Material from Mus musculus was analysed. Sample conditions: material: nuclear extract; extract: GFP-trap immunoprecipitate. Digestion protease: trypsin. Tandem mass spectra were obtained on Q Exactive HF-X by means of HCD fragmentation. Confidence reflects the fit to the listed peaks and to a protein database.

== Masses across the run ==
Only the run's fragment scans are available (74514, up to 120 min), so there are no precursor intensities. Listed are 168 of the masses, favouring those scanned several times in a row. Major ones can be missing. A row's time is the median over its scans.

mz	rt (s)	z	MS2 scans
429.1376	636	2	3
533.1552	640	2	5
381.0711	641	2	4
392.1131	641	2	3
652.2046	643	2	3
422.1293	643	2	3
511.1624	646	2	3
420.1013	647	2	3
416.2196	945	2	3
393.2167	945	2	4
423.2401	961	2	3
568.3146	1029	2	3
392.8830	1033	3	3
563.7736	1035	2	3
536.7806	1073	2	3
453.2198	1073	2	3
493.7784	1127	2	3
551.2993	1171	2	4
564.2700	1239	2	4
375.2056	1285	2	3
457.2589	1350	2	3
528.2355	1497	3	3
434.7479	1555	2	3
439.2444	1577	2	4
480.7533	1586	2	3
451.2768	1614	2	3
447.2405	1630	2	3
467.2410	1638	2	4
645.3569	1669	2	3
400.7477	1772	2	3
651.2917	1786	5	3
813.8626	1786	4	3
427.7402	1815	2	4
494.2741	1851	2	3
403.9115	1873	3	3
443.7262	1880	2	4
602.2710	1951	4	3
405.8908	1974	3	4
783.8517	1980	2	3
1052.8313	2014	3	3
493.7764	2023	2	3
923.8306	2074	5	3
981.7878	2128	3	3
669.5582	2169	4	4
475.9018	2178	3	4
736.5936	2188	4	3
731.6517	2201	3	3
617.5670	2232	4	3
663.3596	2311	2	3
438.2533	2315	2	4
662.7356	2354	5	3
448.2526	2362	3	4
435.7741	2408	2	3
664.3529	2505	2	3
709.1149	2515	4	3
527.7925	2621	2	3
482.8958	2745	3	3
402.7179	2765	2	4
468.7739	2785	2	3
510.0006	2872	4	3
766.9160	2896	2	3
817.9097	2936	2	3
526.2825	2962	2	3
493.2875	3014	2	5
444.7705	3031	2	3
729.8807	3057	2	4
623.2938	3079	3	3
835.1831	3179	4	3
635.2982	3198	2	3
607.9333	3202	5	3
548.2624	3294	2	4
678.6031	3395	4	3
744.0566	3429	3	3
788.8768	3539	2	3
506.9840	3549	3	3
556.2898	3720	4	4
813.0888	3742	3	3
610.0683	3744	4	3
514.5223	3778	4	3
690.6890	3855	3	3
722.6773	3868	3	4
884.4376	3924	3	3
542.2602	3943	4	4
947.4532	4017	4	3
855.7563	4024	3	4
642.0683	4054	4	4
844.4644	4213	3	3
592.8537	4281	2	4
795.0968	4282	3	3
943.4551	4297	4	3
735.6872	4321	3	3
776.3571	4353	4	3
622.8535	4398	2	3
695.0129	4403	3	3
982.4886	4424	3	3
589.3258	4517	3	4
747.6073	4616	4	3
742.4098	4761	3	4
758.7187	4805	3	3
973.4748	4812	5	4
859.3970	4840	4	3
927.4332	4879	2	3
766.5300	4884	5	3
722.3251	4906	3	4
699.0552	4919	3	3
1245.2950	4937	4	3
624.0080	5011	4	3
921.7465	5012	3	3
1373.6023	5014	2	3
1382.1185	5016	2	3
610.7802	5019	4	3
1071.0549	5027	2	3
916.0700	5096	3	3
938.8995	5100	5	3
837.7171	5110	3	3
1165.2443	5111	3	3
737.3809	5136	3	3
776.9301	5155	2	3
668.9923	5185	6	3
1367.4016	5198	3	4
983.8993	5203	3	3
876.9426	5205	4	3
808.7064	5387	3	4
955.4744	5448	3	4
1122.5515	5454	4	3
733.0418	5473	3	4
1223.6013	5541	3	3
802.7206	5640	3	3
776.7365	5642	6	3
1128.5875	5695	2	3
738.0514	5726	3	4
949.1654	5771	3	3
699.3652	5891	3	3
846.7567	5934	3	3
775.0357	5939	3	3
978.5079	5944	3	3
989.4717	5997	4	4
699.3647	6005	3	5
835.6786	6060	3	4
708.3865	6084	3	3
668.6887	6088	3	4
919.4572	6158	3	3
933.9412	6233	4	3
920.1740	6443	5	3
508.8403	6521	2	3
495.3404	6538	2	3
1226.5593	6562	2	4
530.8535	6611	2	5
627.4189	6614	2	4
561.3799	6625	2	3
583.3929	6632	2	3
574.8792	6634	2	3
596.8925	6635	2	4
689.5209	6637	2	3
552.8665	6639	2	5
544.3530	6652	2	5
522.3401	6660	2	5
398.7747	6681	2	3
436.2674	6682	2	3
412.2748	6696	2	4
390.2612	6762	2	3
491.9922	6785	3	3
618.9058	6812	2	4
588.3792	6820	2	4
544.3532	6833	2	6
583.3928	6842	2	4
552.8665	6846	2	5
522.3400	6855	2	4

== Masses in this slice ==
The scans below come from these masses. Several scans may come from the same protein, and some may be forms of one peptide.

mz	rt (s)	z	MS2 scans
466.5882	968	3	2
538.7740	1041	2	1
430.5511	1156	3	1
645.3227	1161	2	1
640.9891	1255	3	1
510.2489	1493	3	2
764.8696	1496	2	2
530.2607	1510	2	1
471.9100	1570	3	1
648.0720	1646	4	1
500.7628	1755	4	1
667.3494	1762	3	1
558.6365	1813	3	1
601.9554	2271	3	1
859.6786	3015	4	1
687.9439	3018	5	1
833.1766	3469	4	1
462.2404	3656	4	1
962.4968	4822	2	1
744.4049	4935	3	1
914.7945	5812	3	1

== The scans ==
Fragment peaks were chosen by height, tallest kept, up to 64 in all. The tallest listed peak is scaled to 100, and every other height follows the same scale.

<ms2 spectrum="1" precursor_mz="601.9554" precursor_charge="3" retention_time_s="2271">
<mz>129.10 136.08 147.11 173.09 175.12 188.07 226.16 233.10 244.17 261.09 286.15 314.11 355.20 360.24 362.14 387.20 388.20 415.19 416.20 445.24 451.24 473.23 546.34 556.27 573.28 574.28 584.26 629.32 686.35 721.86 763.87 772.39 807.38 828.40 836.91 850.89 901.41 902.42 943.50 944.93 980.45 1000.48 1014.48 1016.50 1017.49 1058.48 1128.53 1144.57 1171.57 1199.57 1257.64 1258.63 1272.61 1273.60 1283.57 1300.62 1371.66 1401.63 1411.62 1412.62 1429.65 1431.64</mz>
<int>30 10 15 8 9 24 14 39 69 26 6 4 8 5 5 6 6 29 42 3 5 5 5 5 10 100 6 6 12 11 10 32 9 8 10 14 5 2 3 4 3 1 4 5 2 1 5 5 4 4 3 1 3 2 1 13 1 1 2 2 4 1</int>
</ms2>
Candidate: METANLQDDRSGLEPK (prob. 99%)
Protein: PHD finger protein 3 (Phf3, B2RQG2)
Annotation:
m/z 129.10: y1-18
m/z 147.11: y1
m/z 226.16: y2-18
m/z 233.10: a2
m/z 244.17: y2
m/z 261.09: b2
m/z 355.20: y3-18
m/z 362.14: b3
m/z 451.24: y8(2+)
m/z 629.32: y11(2+)
m/z 686.35: y12(2+)
m/z 721.86: y13(2+)
m/z 763.87: y14-17(2+)
m/z 772.39: y14(2+)
m/z 828.40: y15-17(2+)
m/z 836.91: y15(2+)
m/z 1016.50: y9
m/z 1144.57: y10
m/z 1257.64: y11

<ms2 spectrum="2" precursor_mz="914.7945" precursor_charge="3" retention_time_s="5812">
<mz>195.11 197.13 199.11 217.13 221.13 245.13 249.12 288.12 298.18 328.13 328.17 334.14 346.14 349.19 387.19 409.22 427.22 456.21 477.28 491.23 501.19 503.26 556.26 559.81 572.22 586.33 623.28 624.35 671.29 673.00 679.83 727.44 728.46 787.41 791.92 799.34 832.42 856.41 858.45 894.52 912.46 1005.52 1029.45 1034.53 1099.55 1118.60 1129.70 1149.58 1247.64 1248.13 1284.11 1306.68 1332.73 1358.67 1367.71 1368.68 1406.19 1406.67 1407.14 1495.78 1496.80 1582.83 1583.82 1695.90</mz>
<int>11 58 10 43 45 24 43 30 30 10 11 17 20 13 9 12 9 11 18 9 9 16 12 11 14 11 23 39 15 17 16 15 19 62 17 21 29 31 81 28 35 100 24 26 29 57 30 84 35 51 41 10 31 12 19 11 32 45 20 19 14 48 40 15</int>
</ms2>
Candidate: FTPVTEEDQISYTLLFAYFSSRK (prob. 99%)
Protein: PHD finger protein 3 (Phf3, B2RQG2)
Annotation:
m/z 197.13: int PV
m/z 199.11: int TP
m/z 221.13: a2
m/z 249.12: b2
m/z 298.18: int TPV
m/z 328.17: b3-18
m/z 427.22: int PVTE
m/z 477.28: y4
m/z 503.26: y8(2+)
m/z 556.26: int PVTEE
m/z 559.81: y9(2+)
m/z 624.35: y5
m/z 671.29: int PVTEED
m/z 787.41: y6
m/z 791.92: y13(2+)
m/z 858.45: y7
m/z 1005.52: y8
m/z 1029.45: b9-18
m/z 1034.53: y17(2+)
m/z 1118.60: y9
m/z 1149.58: y19(2+)
m/z 1247.64: y21(2+)
m/z 1332.73: y11
m/z 1495.78: y12
m/z 1582.83: y13
m/z 1695.90: y14

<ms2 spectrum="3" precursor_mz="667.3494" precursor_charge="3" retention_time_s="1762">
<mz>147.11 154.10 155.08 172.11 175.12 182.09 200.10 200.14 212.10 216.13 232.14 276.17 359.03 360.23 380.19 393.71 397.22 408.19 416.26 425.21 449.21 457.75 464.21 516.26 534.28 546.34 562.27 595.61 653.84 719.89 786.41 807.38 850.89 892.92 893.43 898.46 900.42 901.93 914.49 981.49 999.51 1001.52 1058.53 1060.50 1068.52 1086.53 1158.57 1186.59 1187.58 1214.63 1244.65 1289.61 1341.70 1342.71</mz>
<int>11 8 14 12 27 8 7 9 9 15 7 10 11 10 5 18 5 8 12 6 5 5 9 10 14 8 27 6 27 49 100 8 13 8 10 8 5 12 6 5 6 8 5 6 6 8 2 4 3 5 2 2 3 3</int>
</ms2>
Candidate: GGPNVHPPAATSKPSADQIR (prob. 99%)
Protein: PHD finger protein 3 (Phf3, B2RQG2)
Annotation:
m/z 155.08: int GP
m/z 175.12: y1
m/z 212.10: b3
m/z 216.13: int SK
m/z 393.71: y7(2+)
m/z 397.22: a5
m/z 408.19: b5-17
m/z 416.26: y3
m/z 425.21: b5
m/z 457.75: y8(2+)
m/z 534.28: a6
m/z 562.27: b6
m/z 719.89: y14(2+)
m/z 786.41: y7
m/z 898.46: b10
m/z 981.49: b11-18
m/z 999.51: b11
m/z 1001.52: y9
m/z 1068.52: b12-18
m/z 1086.53: b12
m/z 1214.63: b13
m/z 1244.65: y12
m/z 1341.70: y13
m/z 1342.71: y13+i

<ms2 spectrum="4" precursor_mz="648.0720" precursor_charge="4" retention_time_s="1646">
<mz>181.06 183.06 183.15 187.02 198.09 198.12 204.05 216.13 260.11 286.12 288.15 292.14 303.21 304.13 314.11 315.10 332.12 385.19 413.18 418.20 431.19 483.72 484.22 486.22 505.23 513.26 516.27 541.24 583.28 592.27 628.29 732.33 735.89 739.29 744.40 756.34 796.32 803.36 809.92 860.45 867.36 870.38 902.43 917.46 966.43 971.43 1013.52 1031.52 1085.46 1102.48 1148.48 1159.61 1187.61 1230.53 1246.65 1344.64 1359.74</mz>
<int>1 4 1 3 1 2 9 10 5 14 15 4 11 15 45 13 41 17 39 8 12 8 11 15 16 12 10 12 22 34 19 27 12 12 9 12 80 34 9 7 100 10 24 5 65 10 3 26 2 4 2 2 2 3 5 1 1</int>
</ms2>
Candidate: RMPQDQNTMQISKPLTHPHSDK (prob. 99%)
Protein: PHD finger protein 3 (Phf3, B2RQG2)
Annotation:
m/z 288.15: b2
m/z 292.14: y5(2+)
m/z 486.22: y4
m/z 513.26: b4
m/z 516.27: y9(2+)
m/z 583.28: y5
m/z 628.29: b5
m/z 735.89: y13-17(2+)
m/z 744.40: y13(2+)
m/z 756.34: b6
m/z 809.92: y14(2+)
m/z 860.45: y15(2+)
m/z 870.38: b7
m/z 917.46: y16(2+)
m/z 971.43: b8
m/z 1013.52: y9-18
m/z 1031.52: y9
m/z 1085.46: b9-17
m/z 1102.48: b9
m/z 1159.61: y10
m/z 1230.53: b10
m/z 1246.65: y11
m/z 1359.74: y12

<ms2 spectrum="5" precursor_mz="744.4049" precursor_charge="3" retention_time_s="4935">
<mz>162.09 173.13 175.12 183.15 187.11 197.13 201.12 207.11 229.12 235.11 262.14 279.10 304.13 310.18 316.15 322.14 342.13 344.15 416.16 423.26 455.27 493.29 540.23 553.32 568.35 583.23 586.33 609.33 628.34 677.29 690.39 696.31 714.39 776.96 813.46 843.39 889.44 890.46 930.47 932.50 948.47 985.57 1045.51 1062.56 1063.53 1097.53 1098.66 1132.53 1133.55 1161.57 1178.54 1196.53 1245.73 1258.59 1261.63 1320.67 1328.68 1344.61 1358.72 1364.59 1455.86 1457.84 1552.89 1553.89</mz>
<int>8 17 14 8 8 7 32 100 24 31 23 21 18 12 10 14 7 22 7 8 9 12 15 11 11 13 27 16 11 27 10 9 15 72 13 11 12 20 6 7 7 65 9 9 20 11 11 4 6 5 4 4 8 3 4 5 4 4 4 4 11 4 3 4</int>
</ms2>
Candidate: SFSLDEPPLFIPDNIATVKK (prob. 90%)
Protein: PHD finger protein 3 (Phf3, B2RQG2)
Annotation:
m/z 207.11: a2
m/z 235.11: b2
m/z 304.13: b3-18
m/z 316.15: int SLD
m/z 322.14: b3
m/z 342.13: int DEP
m/z 455.27: int PPLF
m/z 493.29: y9(2+)
m/z 568.35: int PPLFI
m/z 776.96: y14(2+)
m/z 985.57: y9
m/z 1098.66: y10
m/z 1133.55: b10
m/z 1245.73: y11
m/z 1455.86: y13

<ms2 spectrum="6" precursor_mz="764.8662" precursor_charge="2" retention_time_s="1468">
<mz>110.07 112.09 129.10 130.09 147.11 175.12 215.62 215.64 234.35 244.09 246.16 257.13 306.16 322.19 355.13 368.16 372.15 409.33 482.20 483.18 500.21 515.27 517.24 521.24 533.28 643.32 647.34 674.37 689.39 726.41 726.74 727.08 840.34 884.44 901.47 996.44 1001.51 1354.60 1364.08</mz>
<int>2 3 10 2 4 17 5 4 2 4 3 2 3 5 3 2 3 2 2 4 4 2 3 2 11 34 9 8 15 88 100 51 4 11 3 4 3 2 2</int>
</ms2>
Candidate: QDQQQPDRPFNR (prob. 99%)
Protein: PHD finger protein 3 (Phf3, B2RQG2)
Annotation:
m/z 112.09: imm(R-17)
m/z 175.12: y1
m/z 244.09: b2
m/z 355.13: b3-17
m/z 372.15: b3
m/z 482.20: b4-18
m/z 483.18: b4-17
m/z 500.21: b4
m/z 515.27: y8(2+)
m/z 533.28: y4
m/z 643.32: y10(2+)
m/z 689.39: y5
m/z 840.34: b7
m/z 884.44: y7-17
m/z 901.47: y7
m/z 996.44: b8
m/z 1354.60: b11

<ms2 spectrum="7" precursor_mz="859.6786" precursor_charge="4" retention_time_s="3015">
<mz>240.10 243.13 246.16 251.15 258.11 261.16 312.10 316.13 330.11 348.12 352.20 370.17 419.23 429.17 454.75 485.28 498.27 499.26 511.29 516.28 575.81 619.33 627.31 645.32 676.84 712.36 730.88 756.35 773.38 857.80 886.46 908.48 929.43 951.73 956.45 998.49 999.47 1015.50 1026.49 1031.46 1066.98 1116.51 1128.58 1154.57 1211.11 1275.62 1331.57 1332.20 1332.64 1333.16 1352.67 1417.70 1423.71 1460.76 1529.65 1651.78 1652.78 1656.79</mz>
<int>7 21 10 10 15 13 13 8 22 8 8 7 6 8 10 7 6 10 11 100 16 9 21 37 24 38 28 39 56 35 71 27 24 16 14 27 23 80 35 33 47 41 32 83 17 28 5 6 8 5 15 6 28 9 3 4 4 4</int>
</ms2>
Candidate: ITHKGEIEIESDAPMKEQEAAIEIQEPSANK (prob. 99%)
Protein: PHD finger protein 3 (Phf3, B2RQG2)
Annotation:
m/z 240.10: int EQ-18
m/z 243.13: int EI
m/z 258.11: int EQ
m/z 261.16: y2
m/z 352.20: b3
m/z 370.17: int PSAN
m/z 419.23: y4
m/z 454.75: b8(2+)
m/z 498.27: y5-18
m/z 499.26: y5-17
m/z 511.29: b9(2+)
m/z 516.28: y5
m/z 575.81: b10(2+)
m/z 619.33: b11(2+)
m/z 627.31: y6-18
m/z 645.32: y6
m/z 676.84: b12(2+)
m/z 712.36: b13(2+)
m/z 756.35: y7-17
m/z 773.38: y7
m/z 886.46: y8
m/z 908.48: b8
m/z 998.49: y9-17
m/z 1015.50: y9
m/z 1128.58: y10
m/z 1154.57: b21(2+)
m/z 1211.11: b22(2+)
m/z 1275.62: b23(2+)
m/z 1352.67: b12
m/z 1423.71: b13

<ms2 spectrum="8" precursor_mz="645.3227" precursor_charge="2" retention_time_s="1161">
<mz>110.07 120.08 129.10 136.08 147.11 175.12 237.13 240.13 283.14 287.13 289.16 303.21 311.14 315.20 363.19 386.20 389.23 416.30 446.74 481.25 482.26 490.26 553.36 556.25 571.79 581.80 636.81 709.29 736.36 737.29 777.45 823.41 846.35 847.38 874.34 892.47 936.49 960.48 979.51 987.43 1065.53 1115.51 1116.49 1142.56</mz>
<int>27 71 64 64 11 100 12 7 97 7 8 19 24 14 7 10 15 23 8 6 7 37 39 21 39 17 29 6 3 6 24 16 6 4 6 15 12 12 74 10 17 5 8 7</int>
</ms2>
Candidate: FYSDSHHLKR (prob. 99%)
Protein: PHD finger protein 3 (Phf3, B2RQG2)
Annotation:
m/z 110.07: imm(H)
m/z 120.08: imm(F)
m/z 136.08: imm(Y)
m/z 175.12: y1
m/z 283.14: a2
m/z 303.21: y2
m/z 311.14: b2
m/z 389.23: y6(2+)
m/z 416.30: y3
m/z 446.74: y7(2+)
m/z 481.25: y8-18(2+)
m/z 490.26: y8(2+)
m/z 553.36: y4
m/z 571.79: y9(2+)
m/z 636.81: parent-17(2+)
m/z 709.29: a6
m/z 737.29: b6
m/z 777.45: y6
m/z 846.35: a7
m/z 874.34: b7
m/z 892.47: y7
m/z 979.51: y8
m/z 987.43: b8
m/z 1142.56: y9

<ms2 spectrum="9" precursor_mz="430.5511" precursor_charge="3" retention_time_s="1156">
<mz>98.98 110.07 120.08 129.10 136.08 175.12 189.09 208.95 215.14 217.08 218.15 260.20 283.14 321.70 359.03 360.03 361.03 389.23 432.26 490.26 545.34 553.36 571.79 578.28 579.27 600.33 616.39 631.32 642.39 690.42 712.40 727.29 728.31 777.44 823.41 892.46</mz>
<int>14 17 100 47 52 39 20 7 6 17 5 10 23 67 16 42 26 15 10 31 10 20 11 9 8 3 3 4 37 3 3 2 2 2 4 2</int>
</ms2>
The same neutral mass as scan 8, at another charge and at about the same time. The peaks in common include scan 8's y1, y4, y6, y6(2+), y8(2+) and y9(2+).
Candidate: FYSDSHHLKR (prob. 99%)
Protein: PHD finger protein 3 (Phf3, B2RQG2)
Annotation:
m/z 110.07: imm(H)
m/z 120.08: imm(F)
m/z 136.08: imm(Y)
m/z 175.12: y1
m/z 283.14: a2
m/z 389.23: y6(2+)
m/z 490.26: y8(2+)
m/z 553.36: y4
m/z 571.79: y9(2+)
m/z 690.42: y5
m/z 777.44: y6

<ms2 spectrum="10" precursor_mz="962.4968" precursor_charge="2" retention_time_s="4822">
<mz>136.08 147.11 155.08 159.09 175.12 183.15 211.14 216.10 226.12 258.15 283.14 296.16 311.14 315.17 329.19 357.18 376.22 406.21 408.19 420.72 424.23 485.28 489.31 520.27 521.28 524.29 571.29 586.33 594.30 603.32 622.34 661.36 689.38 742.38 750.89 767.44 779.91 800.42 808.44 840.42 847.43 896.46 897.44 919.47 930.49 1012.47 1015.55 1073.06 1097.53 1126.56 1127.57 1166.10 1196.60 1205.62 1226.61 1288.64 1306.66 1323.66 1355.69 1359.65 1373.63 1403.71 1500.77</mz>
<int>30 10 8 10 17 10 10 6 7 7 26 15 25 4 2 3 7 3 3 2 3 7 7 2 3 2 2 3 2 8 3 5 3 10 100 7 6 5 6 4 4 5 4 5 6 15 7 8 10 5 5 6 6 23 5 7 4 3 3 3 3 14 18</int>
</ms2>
Candidate: FYLPPTPGSGFVGDITQK (prob. 99%)
Protein: YEATS domain-containing protein 2 (Yeats2, Q3TUF7)
Annotation:
m/z 136.08: imm(Y)
m/z 147.11: y1
m/z 155.08: int PG
m/z 183.15: int LP-28
m/z 211.14: int LP
m/z 258.15: y2-17
m/z 283.14: a2
m/z 296.16: int PPT
m/z 311.14: b2
m/z 376.22: y3
m/z 406.21: b3-18
m/z 424.23: b3
m/z 489.31: y4
m/z 521.28: b4
m/z 586.33: y5-18
m/z 594.30: y12-18(2+)
m/z 603.32: y12(2+)
m/z 661.36: y6
m/z 742.38: y15-17(2+)
m/z 750.89: y15(2+)
m/z 1205.62: y12
m/z 1288.64: y13-18
m/z 1306.66: y13
m/z 1403.71: y14
m/z 1500.77: y15

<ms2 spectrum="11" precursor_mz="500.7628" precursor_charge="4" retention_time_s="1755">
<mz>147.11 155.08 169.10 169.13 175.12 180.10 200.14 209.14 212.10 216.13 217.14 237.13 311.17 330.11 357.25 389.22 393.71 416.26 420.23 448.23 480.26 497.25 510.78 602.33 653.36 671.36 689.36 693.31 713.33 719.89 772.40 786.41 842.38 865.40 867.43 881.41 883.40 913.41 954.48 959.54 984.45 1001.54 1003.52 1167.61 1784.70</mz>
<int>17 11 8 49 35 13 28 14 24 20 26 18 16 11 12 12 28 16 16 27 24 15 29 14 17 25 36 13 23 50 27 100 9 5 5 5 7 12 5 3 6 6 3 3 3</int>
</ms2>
Same neutral mass as scan 3, in a different charge state and at about the same time. The peaks in common include that scan's b3, y1, y3, y7, y7(2+), y9 and y14(2+).
Candidate: GGPNVHPPAATSKPSADQIR (prob. 90%)
Protein: PHD finger protein 3 (Phf3, B2RQG2)
Annotation:
m/z 155.08: int GP
m/z 169.10: int PA
m/z 175.12: y1
m/z 209.14: int VH-28
m/z 212.10: b3
m/z 216.13: int SK
m/z 237.13: int VH
m/z 311.17: int PNV
m/z 393.71: y7(2+)
m/z 416.26: y3
m/z 480.26: y14(3+)
m/z 602.33: y5
m/z 671.36: y13(2+)
m/z 689.36: y6
m/z 719.89: y14(2+)
m/z 786.41: y7
m/z 1001.54: y9

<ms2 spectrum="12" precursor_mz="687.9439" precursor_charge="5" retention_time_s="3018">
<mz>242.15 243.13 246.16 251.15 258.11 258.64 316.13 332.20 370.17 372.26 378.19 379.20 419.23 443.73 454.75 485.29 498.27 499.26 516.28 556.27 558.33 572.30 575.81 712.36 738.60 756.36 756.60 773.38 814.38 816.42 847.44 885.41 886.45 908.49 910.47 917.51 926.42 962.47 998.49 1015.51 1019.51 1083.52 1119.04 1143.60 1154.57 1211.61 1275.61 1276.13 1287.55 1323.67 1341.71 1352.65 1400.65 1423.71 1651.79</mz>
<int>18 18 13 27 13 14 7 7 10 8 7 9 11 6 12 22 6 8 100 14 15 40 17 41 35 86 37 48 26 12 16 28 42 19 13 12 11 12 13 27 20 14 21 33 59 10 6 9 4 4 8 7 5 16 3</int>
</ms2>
Same neutral mass as scan 7, at another charge and at about the same time. Recurring here: scan 7's b13(2+), b21(2+), b23(2+), y4, y5, y7, y8 and y9.
Candidate: ITHKGEIEIESDAPMKEQEAAIEIQEPSANK (prob. 90%)
Protein: PHD finger protein 3 (Phf3, B2RQG2)
Annotation:
m/z 242.15: int IQ
m/z 243.13: int EI
m/z 258.11: int EQ
m/z 258.64: y5(2+)
m/z 332.20: y3
m/z 370.17: int PSAN
m/z 378.19: y7-18(2+)
m/z 419.23: y4
m/z 443.73: y8(2+)
m/z 454.75: b8(2+)
m/z 498.27: y5-18
m/z 499.26: y5-17
m/z 516.28: y5
m/z 575.81: b10(2+)
m/z 712.36: b13(2+)
m/z 756.36: y7-17
m/z 773.38: y7
m/z 886.45: y8
m/z 908.49: b8
m/z 998.49: y9-17
m/z 1015.51: y9
m/z 1083.52: b19(2+)
m/z 1119.04: b20(2+)
m/z 1154.57: b21(2+)
m/z 1275.61: b23(2+)
m/z 1323.67: b24-17(2+)
m/z 1352.65: b12
m/z 1423.71: b13
m/z 1651.79: b15

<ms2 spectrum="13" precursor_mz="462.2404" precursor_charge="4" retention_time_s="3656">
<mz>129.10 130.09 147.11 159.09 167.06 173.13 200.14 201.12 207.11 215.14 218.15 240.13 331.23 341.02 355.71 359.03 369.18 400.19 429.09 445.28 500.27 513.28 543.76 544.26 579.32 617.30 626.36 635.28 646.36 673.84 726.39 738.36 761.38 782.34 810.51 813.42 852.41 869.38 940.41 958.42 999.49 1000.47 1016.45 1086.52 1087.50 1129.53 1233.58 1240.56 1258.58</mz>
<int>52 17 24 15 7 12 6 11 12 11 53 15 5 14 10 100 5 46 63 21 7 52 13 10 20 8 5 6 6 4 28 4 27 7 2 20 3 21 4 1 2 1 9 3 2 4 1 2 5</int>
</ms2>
Candidate: IEKELFSFFRDTDAK (prob. 99%)
Protein: PHD finger protein 3 (Phf3, B2RQG2)
Annotation:
m/z 129.10: y1-18
m/z 130.09: y1-17
m/z 147.11: y1
m/z 200.14: y2-18
m/z 201.12: y2-17
m/z 215.14: a2
m/z 218.15: y2
m/z 500.27: b4
m/z 543.76: y9(2+)
m/z 617.30: y10(2+)
m/z 673.84: y11(2+)
m/z 738.36: y12(2+)
m/z 852.41: y7
m/z 999.49: y8
m/z 1086.52: y9
m/z 1233.58: y10

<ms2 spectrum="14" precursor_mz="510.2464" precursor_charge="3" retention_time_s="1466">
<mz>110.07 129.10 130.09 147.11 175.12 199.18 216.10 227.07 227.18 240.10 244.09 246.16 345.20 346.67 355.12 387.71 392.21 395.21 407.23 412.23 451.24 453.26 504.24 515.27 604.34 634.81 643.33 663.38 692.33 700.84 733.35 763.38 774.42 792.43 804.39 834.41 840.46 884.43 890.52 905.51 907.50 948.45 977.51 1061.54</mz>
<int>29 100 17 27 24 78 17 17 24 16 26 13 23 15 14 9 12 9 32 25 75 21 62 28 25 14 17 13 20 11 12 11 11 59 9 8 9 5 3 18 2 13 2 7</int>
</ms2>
Same neutral mass as scan 6, in a different charge state and at about the same time. Shared peaks include scan 6's b2, y1, y8(2+) and y10(2+).
Candidate: QDQQQPDRPFNR (prob. 99%)
Protein: PHD finger protein 3 (Phf3, B2RQG2)
Annotation:
m/z 175.12: y1
m/z 216.10: a2
m/z 227.07: b2-17
m/z 244.09: b2
m/z 345.20: y5(2+)
m/z 355.12: b3-17
m/z 451.24: y7(2+)
m/z 504.24: parent-18(3+)
m/z 515.27: y8(2+)
m/z 634.81: y10-17(2+)
m/z 643.33: y10(2+)
m/z 700.84: y11(2+)
m/z 884.43: y7-17

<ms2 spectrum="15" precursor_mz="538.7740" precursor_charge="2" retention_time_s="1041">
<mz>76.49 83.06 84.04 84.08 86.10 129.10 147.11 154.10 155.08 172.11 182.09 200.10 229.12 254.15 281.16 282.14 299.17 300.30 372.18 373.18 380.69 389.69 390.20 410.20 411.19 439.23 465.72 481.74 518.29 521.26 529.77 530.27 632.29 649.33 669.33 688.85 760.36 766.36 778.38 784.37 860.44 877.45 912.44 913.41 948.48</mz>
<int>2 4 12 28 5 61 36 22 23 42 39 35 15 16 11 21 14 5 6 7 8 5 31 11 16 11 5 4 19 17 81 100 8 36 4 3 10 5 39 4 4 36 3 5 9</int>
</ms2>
Candidate: QAVEMKNEK (prob. 99%)
Protein: Heterogeneous ribonucleoprotein C1/C2 (Q9Z0Y3)
Annotation:
m/z 84.04: imm(E-18)
m/z 84.08: imm(K-17)
m/z 129.10: y1-18
m/z 147.11: y1
m/z 172.11: a2
m/z 182.09: b2-18
m/z 200.10: b2
m/z 229.12: int VE
m/z 281.16: b3-18
m/z 282.14: b3-17
m/z 299.17: b3
m/z 373.18: y3-17
m/z 380.69: y6-18(2+)
m/z 389.69: y6(2+)
m/z 390.20: y3
m/z 410.20: b4-18
m/z 411.19: b4-17
m/z 439.23: y7(2+)
m/z 465.72: b8(2+)
m/z 518.29: y4
m/z 529.77: parent-18(2+)
m/z 530.27: parent-17(2+)
m/z 649.33: y5
m/z 669.33: b6-18
m/z 760.36: y6-18
m/z 778.38: y6
m/z 784.37: b7-17
m/z 877.45: y7
m/z 913.41: b8-17
m/z 948.48: y8

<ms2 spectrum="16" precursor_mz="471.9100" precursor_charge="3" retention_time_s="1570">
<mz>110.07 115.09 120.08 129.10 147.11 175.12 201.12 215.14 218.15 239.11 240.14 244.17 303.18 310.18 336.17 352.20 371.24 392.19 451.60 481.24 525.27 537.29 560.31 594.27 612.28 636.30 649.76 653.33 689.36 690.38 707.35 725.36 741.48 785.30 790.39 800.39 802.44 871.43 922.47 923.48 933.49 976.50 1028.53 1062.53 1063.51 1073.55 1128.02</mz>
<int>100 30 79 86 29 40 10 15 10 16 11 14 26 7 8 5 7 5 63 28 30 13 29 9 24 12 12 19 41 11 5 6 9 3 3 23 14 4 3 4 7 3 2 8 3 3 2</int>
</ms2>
Candidate: HTIEMIEKEQR (prob. 99%)
Protein: PHD finger protein 3 (Phf3, B2RQG2)
Annotation:
m/z 110.07: imm(H)
m/z 175.12: y1
m/z 215.14: int TI
m/z 239.11: b2
m/z 303.18: y2
m/z 336.17: y5-18(2+)
m/z 352.20: b3
m/z 481.24: b4
m/z 560.31: y4
m/z 594.27: b5-18
m/z 612.28: b5
m/z 689.36: y5
m/z 707.35: b6-18
m/z 725.36: b6
m/z 802.44: y6
m/z 933.49: y7
m/z 1062.53: y8

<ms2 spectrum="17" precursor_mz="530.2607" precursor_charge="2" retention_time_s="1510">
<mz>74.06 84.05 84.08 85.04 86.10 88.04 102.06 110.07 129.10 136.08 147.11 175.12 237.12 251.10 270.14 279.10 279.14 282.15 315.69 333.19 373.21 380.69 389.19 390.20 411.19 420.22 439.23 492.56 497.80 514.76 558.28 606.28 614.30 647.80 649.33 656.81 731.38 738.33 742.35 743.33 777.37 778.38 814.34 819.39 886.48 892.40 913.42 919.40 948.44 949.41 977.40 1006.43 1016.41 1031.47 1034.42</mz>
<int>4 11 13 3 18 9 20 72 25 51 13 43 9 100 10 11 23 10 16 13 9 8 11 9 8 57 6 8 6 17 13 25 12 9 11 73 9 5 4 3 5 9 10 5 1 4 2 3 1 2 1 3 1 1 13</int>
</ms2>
Relative to scan 15, the neutral mass is about 17.03 Da lighter. Shared peaks include that scan's y1, y3, y5, y6 and y7(2+). Shifted by that mass: that scan's b3 to 282.15.
Candidate: [-17.0265]-QAVEMKNEK (prob. 90%)
Protein: Heterogeneous ribonucleoprotein C1/C2 (Q9Z0Y3)
Annotation:
m/z 84.05: a1
m/z 84.08: imm(K-17)
m/z 102.06: imm(E)
m/z 129.10: y1-18
m/z 147.11: y1
m/z 282.15: b3
m/z 380.69: y6-18(2+)
m/z 390.20: y3
m/z 411.19: b4
m/z 439.23: y7(2+)
m/z 649.33: y5
m/z 778.38: y6

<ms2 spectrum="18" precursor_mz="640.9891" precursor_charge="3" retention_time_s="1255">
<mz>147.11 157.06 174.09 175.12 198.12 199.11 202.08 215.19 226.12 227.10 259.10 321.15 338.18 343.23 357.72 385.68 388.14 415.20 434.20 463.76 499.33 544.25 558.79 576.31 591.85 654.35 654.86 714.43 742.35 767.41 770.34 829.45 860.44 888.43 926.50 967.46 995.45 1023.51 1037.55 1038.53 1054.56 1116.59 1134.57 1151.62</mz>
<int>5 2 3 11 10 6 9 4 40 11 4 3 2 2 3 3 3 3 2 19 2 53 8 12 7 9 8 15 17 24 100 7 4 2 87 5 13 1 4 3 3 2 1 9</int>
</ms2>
Candidate: RNSGEPEPQPDSQRPVK (prob. 99%)
Protein: PHD finger protein 3 (Phf3, B2RQG2)
Annotation:
m/z 147.11: y1
m/z 174.09: int NS-28
m/z 198.12: int PQ-28
m/z 199.11: int EP-28
m/z 202.08: int NS
m/z 226.12: int PQ
m/z 227.10: int EP
m/z 259.10: int NSG
m/z 321.15: b6(2+)
m/z 343.23: y3
m/z 357.72: y6(2+)
m/z 385.68: b7(2+)
m/z 388.14: int NSGE
m/z 415.20: b4
m/z 434.20: b8(2+)
m/z 463.76: y8(2+)
m/z 499.33: y4
m/z 544.25: b5
m/z 576.31: y10(2+)
m/z 714.43: y6
m/z 742.35: a7
m/z 770.34: b7
m/z 829.45: y7
m/z 926.50: y8
m/z 967.46: a9
m/z 995.45: b9
m/z 1054.56: y9
m/z 1151.62: y10

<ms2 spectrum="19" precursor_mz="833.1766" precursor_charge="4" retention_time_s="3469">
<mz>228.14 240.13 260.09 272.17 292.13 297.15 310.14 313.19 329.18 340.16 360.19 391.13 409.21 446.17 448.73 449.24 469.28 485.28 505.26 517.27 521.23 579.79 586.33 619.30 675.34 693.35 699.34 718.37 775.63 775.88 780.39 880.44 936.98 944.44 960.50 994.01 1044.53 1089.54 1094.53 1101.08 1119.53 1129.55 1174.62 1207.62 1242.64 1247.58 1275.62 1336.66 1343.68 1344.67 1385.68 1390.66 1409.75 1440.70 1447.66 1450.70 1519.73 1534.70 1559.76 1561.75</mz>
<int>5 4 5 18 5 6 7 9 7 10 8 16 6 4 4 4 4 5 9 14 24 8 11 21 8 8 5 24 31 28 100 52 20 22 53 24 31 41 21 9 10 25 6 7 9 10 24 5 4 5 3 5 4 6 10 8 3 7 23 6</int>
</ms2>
Candidate: GKPPDVSTEAFLTNLSIPSKQEESVENKER (prob. 90%)
Protein: PHD finger protein 3 (Phf3, B2RQG2)
Annotation:
m/z 310.14: int PPD
m/z 313.19: int PSK
m/z 329.18: int LTN
m/z 409.21: int PPDV
m/z 675.34: y5
m/z 780.39: y13(2+)
m/z 880.44: y15(2+)
m/z 936.98: y16(2+)
m/z 994.01: y17(2+)
m/z 1044.53: y18(2+)
m/z 1101.08: y19(2+)
m/z 1119.53: y9
m/z 1129.55: b11
m/z 1242.64: b12
m/z 1247.58: y10
m/z 1343.68: b13
m/z 1440.70: b14-17
m/z 1559.76: y13

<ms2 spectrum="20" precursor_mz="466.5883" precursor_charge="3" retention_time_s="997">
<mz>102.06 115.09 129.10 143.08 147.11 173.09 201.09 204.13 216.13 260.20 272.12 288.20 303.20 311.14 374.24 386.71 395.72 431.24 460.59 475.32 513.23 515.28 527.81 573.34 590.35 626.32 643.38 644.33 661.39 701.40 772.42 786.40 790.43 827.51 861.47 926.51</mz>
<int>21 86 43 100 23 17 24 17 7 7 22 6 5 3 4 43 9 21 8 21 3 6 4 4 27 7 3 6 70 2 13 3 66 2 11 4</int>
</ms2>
Candidate: QSQKPQQQAAVGK (prob. 90%)
Protein: PHD finger protein 3 (Phf3, B2RQG2)
Annotation:
m/z 129.10: y1-18
m/z 147.11: y1
m/z 204.13: y2
m/z 303.20: y3
m/z 374.24: y4
m/z 460.59: parent-18(3+)
m/z 527.81: y10(2+)
m/z 573.34: y6
m/z 701.40: y7
m/z 926.51: y9
Probable second peptide in the scan: AAEADSKLK, 2+, precursor 466.76. Ions: b2 143.08, y2 260.20, b3 272.12, y4 475.32, y5 590.35, y6 661.39, b8 786.40, y7 790.43, y8 861.47

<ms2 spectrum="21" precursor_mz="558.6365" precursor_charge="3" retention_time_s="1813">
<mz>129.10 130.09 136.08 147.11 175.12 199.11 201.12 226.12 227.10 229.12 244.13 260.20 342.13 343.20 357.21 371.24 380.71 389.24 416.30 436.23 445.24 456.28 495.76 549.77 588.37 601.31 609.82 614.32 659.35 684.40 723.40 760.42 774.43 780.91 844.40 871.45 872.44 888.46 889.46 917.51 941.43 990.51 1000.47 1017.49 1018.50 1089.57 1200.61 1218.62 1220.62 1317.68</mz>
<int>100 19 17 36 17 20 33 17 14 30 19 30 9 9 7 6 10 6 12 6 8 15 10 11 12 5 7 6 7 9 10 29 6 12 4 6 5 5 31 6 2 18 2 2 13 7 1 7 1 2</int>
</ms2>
Candidate: IDKVEVTEGDAKEIK (prob. 99%)
Protein: PHD finger protein 3 (Phf3, B2RQG2)
Annotation:
m/z 129.10: y1-18
m/z 130.09: y1-17
m/z 147.11: y1
m/z 201.12: a2
m/z 229.12: b2
m/z 244.13: int DK
m/z 260.20: y2
m/z 343.20: y6-18(2+)
m/z 357.21: b3
m/z 380.71: y7(2+)
m/z 389.24: y3
m/z 436.23: y8-18(2+)
m/z 445.24: y8(2+)
m/z 456.28: b4
m/z 495.76: y9(2+)
m/z 588.37: y5
m/z 609.82: y11(2+)
m/z 659.35: y12(2+)
m/z 684.40: b6
m/z 723.40: y13(2+)
m/z 760.42: y7
m/z 780.91: y14(2+)
m/z 871.45: y8-18
m/z 872.44: y8-17
m/z 889.46: y8
m/z 990.51: y9
m/z 1200.61: y11-18
m/z 1218.62: y11
m/z 1317.68: y12

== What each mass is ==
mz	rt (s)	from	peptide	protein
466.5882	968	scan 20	QSQKPQQQAAVGK	Phf3
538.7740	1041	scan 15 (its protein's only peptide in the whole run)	QAVEMKNEK	Heterogeneous ribonucleoprotein C1/C2 (Q9Z0Y3) (rests on one peptide)
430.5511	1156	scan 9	FYSDSHHLKR	Phf3
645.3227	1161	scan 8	FYSDSHHLKR	Phf3
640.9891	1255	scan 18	RNSGEPEPQPDSQRPVK	Phf3
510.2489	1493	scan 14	QDQQQPDRPFNR	Phf3
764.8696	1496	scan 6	QDQQQPDRPFNR	Phf3
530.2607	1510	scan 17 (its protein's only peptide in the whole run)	[-17.0265]-QAVEMKNEK	Heterogeneous ribonucleoprotein C1/C2 (Q9Z0Y3) (rests on one peptide)
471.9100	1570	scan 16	HTIEMIEKEQR	Phf3
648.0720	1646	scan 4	RMPQDQNTMQISKPLTHPHSDK	Phf3
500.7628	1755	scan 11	GGPNVHPPAATSKPSADQIR	Phf3
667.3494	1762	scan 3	GGPNVHPPAATSKPSADQIR	Phf3
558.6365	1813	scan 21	IDKVEVTEGDAKEIK	Phf3
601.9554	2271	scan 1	METANLQDDRSGLEPK	Phf3
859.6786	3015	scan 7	ITHKGEIEIESDAPMKEQEAAIEIQEPSANK	Phf3
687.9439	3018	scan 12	ITHKGEIEIESDAPMKEQEAAIEIQEPSANK	Phf3
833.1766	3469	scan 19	GKPPDVSTEAFLTNLSIPSKQEESVENKER	Phf3
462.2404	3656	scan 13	IEKELFSFFRDTDAK	Phf3
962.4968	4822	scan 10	FYLPPTPGSGFVGDITQK	Yeats2
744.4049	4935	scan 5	SFSLDEPPLFIPDNIATVKK	Phf3
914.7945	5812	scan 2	FTPVTEEDQISYTLLFAYFSSRK	Phf3

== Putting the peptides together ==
- Scans 1, 2, 3, 4, 5, 6, 7, 8, 9, 11, 12, 13, 14, 16, 18, 19, 20 and 21: 14 peptides of PHD finger protein 3 (Phf3, B2RQG2). These scans cover residues 447-462, 508-524, 556-577, 604-616, 658-677, 888-907, 941-955, 1012-1022, 1032-1062, 1253-1275, 1488-1502, 1540-1569, 1888-1899 and 1907-1916 of its 2025 residues.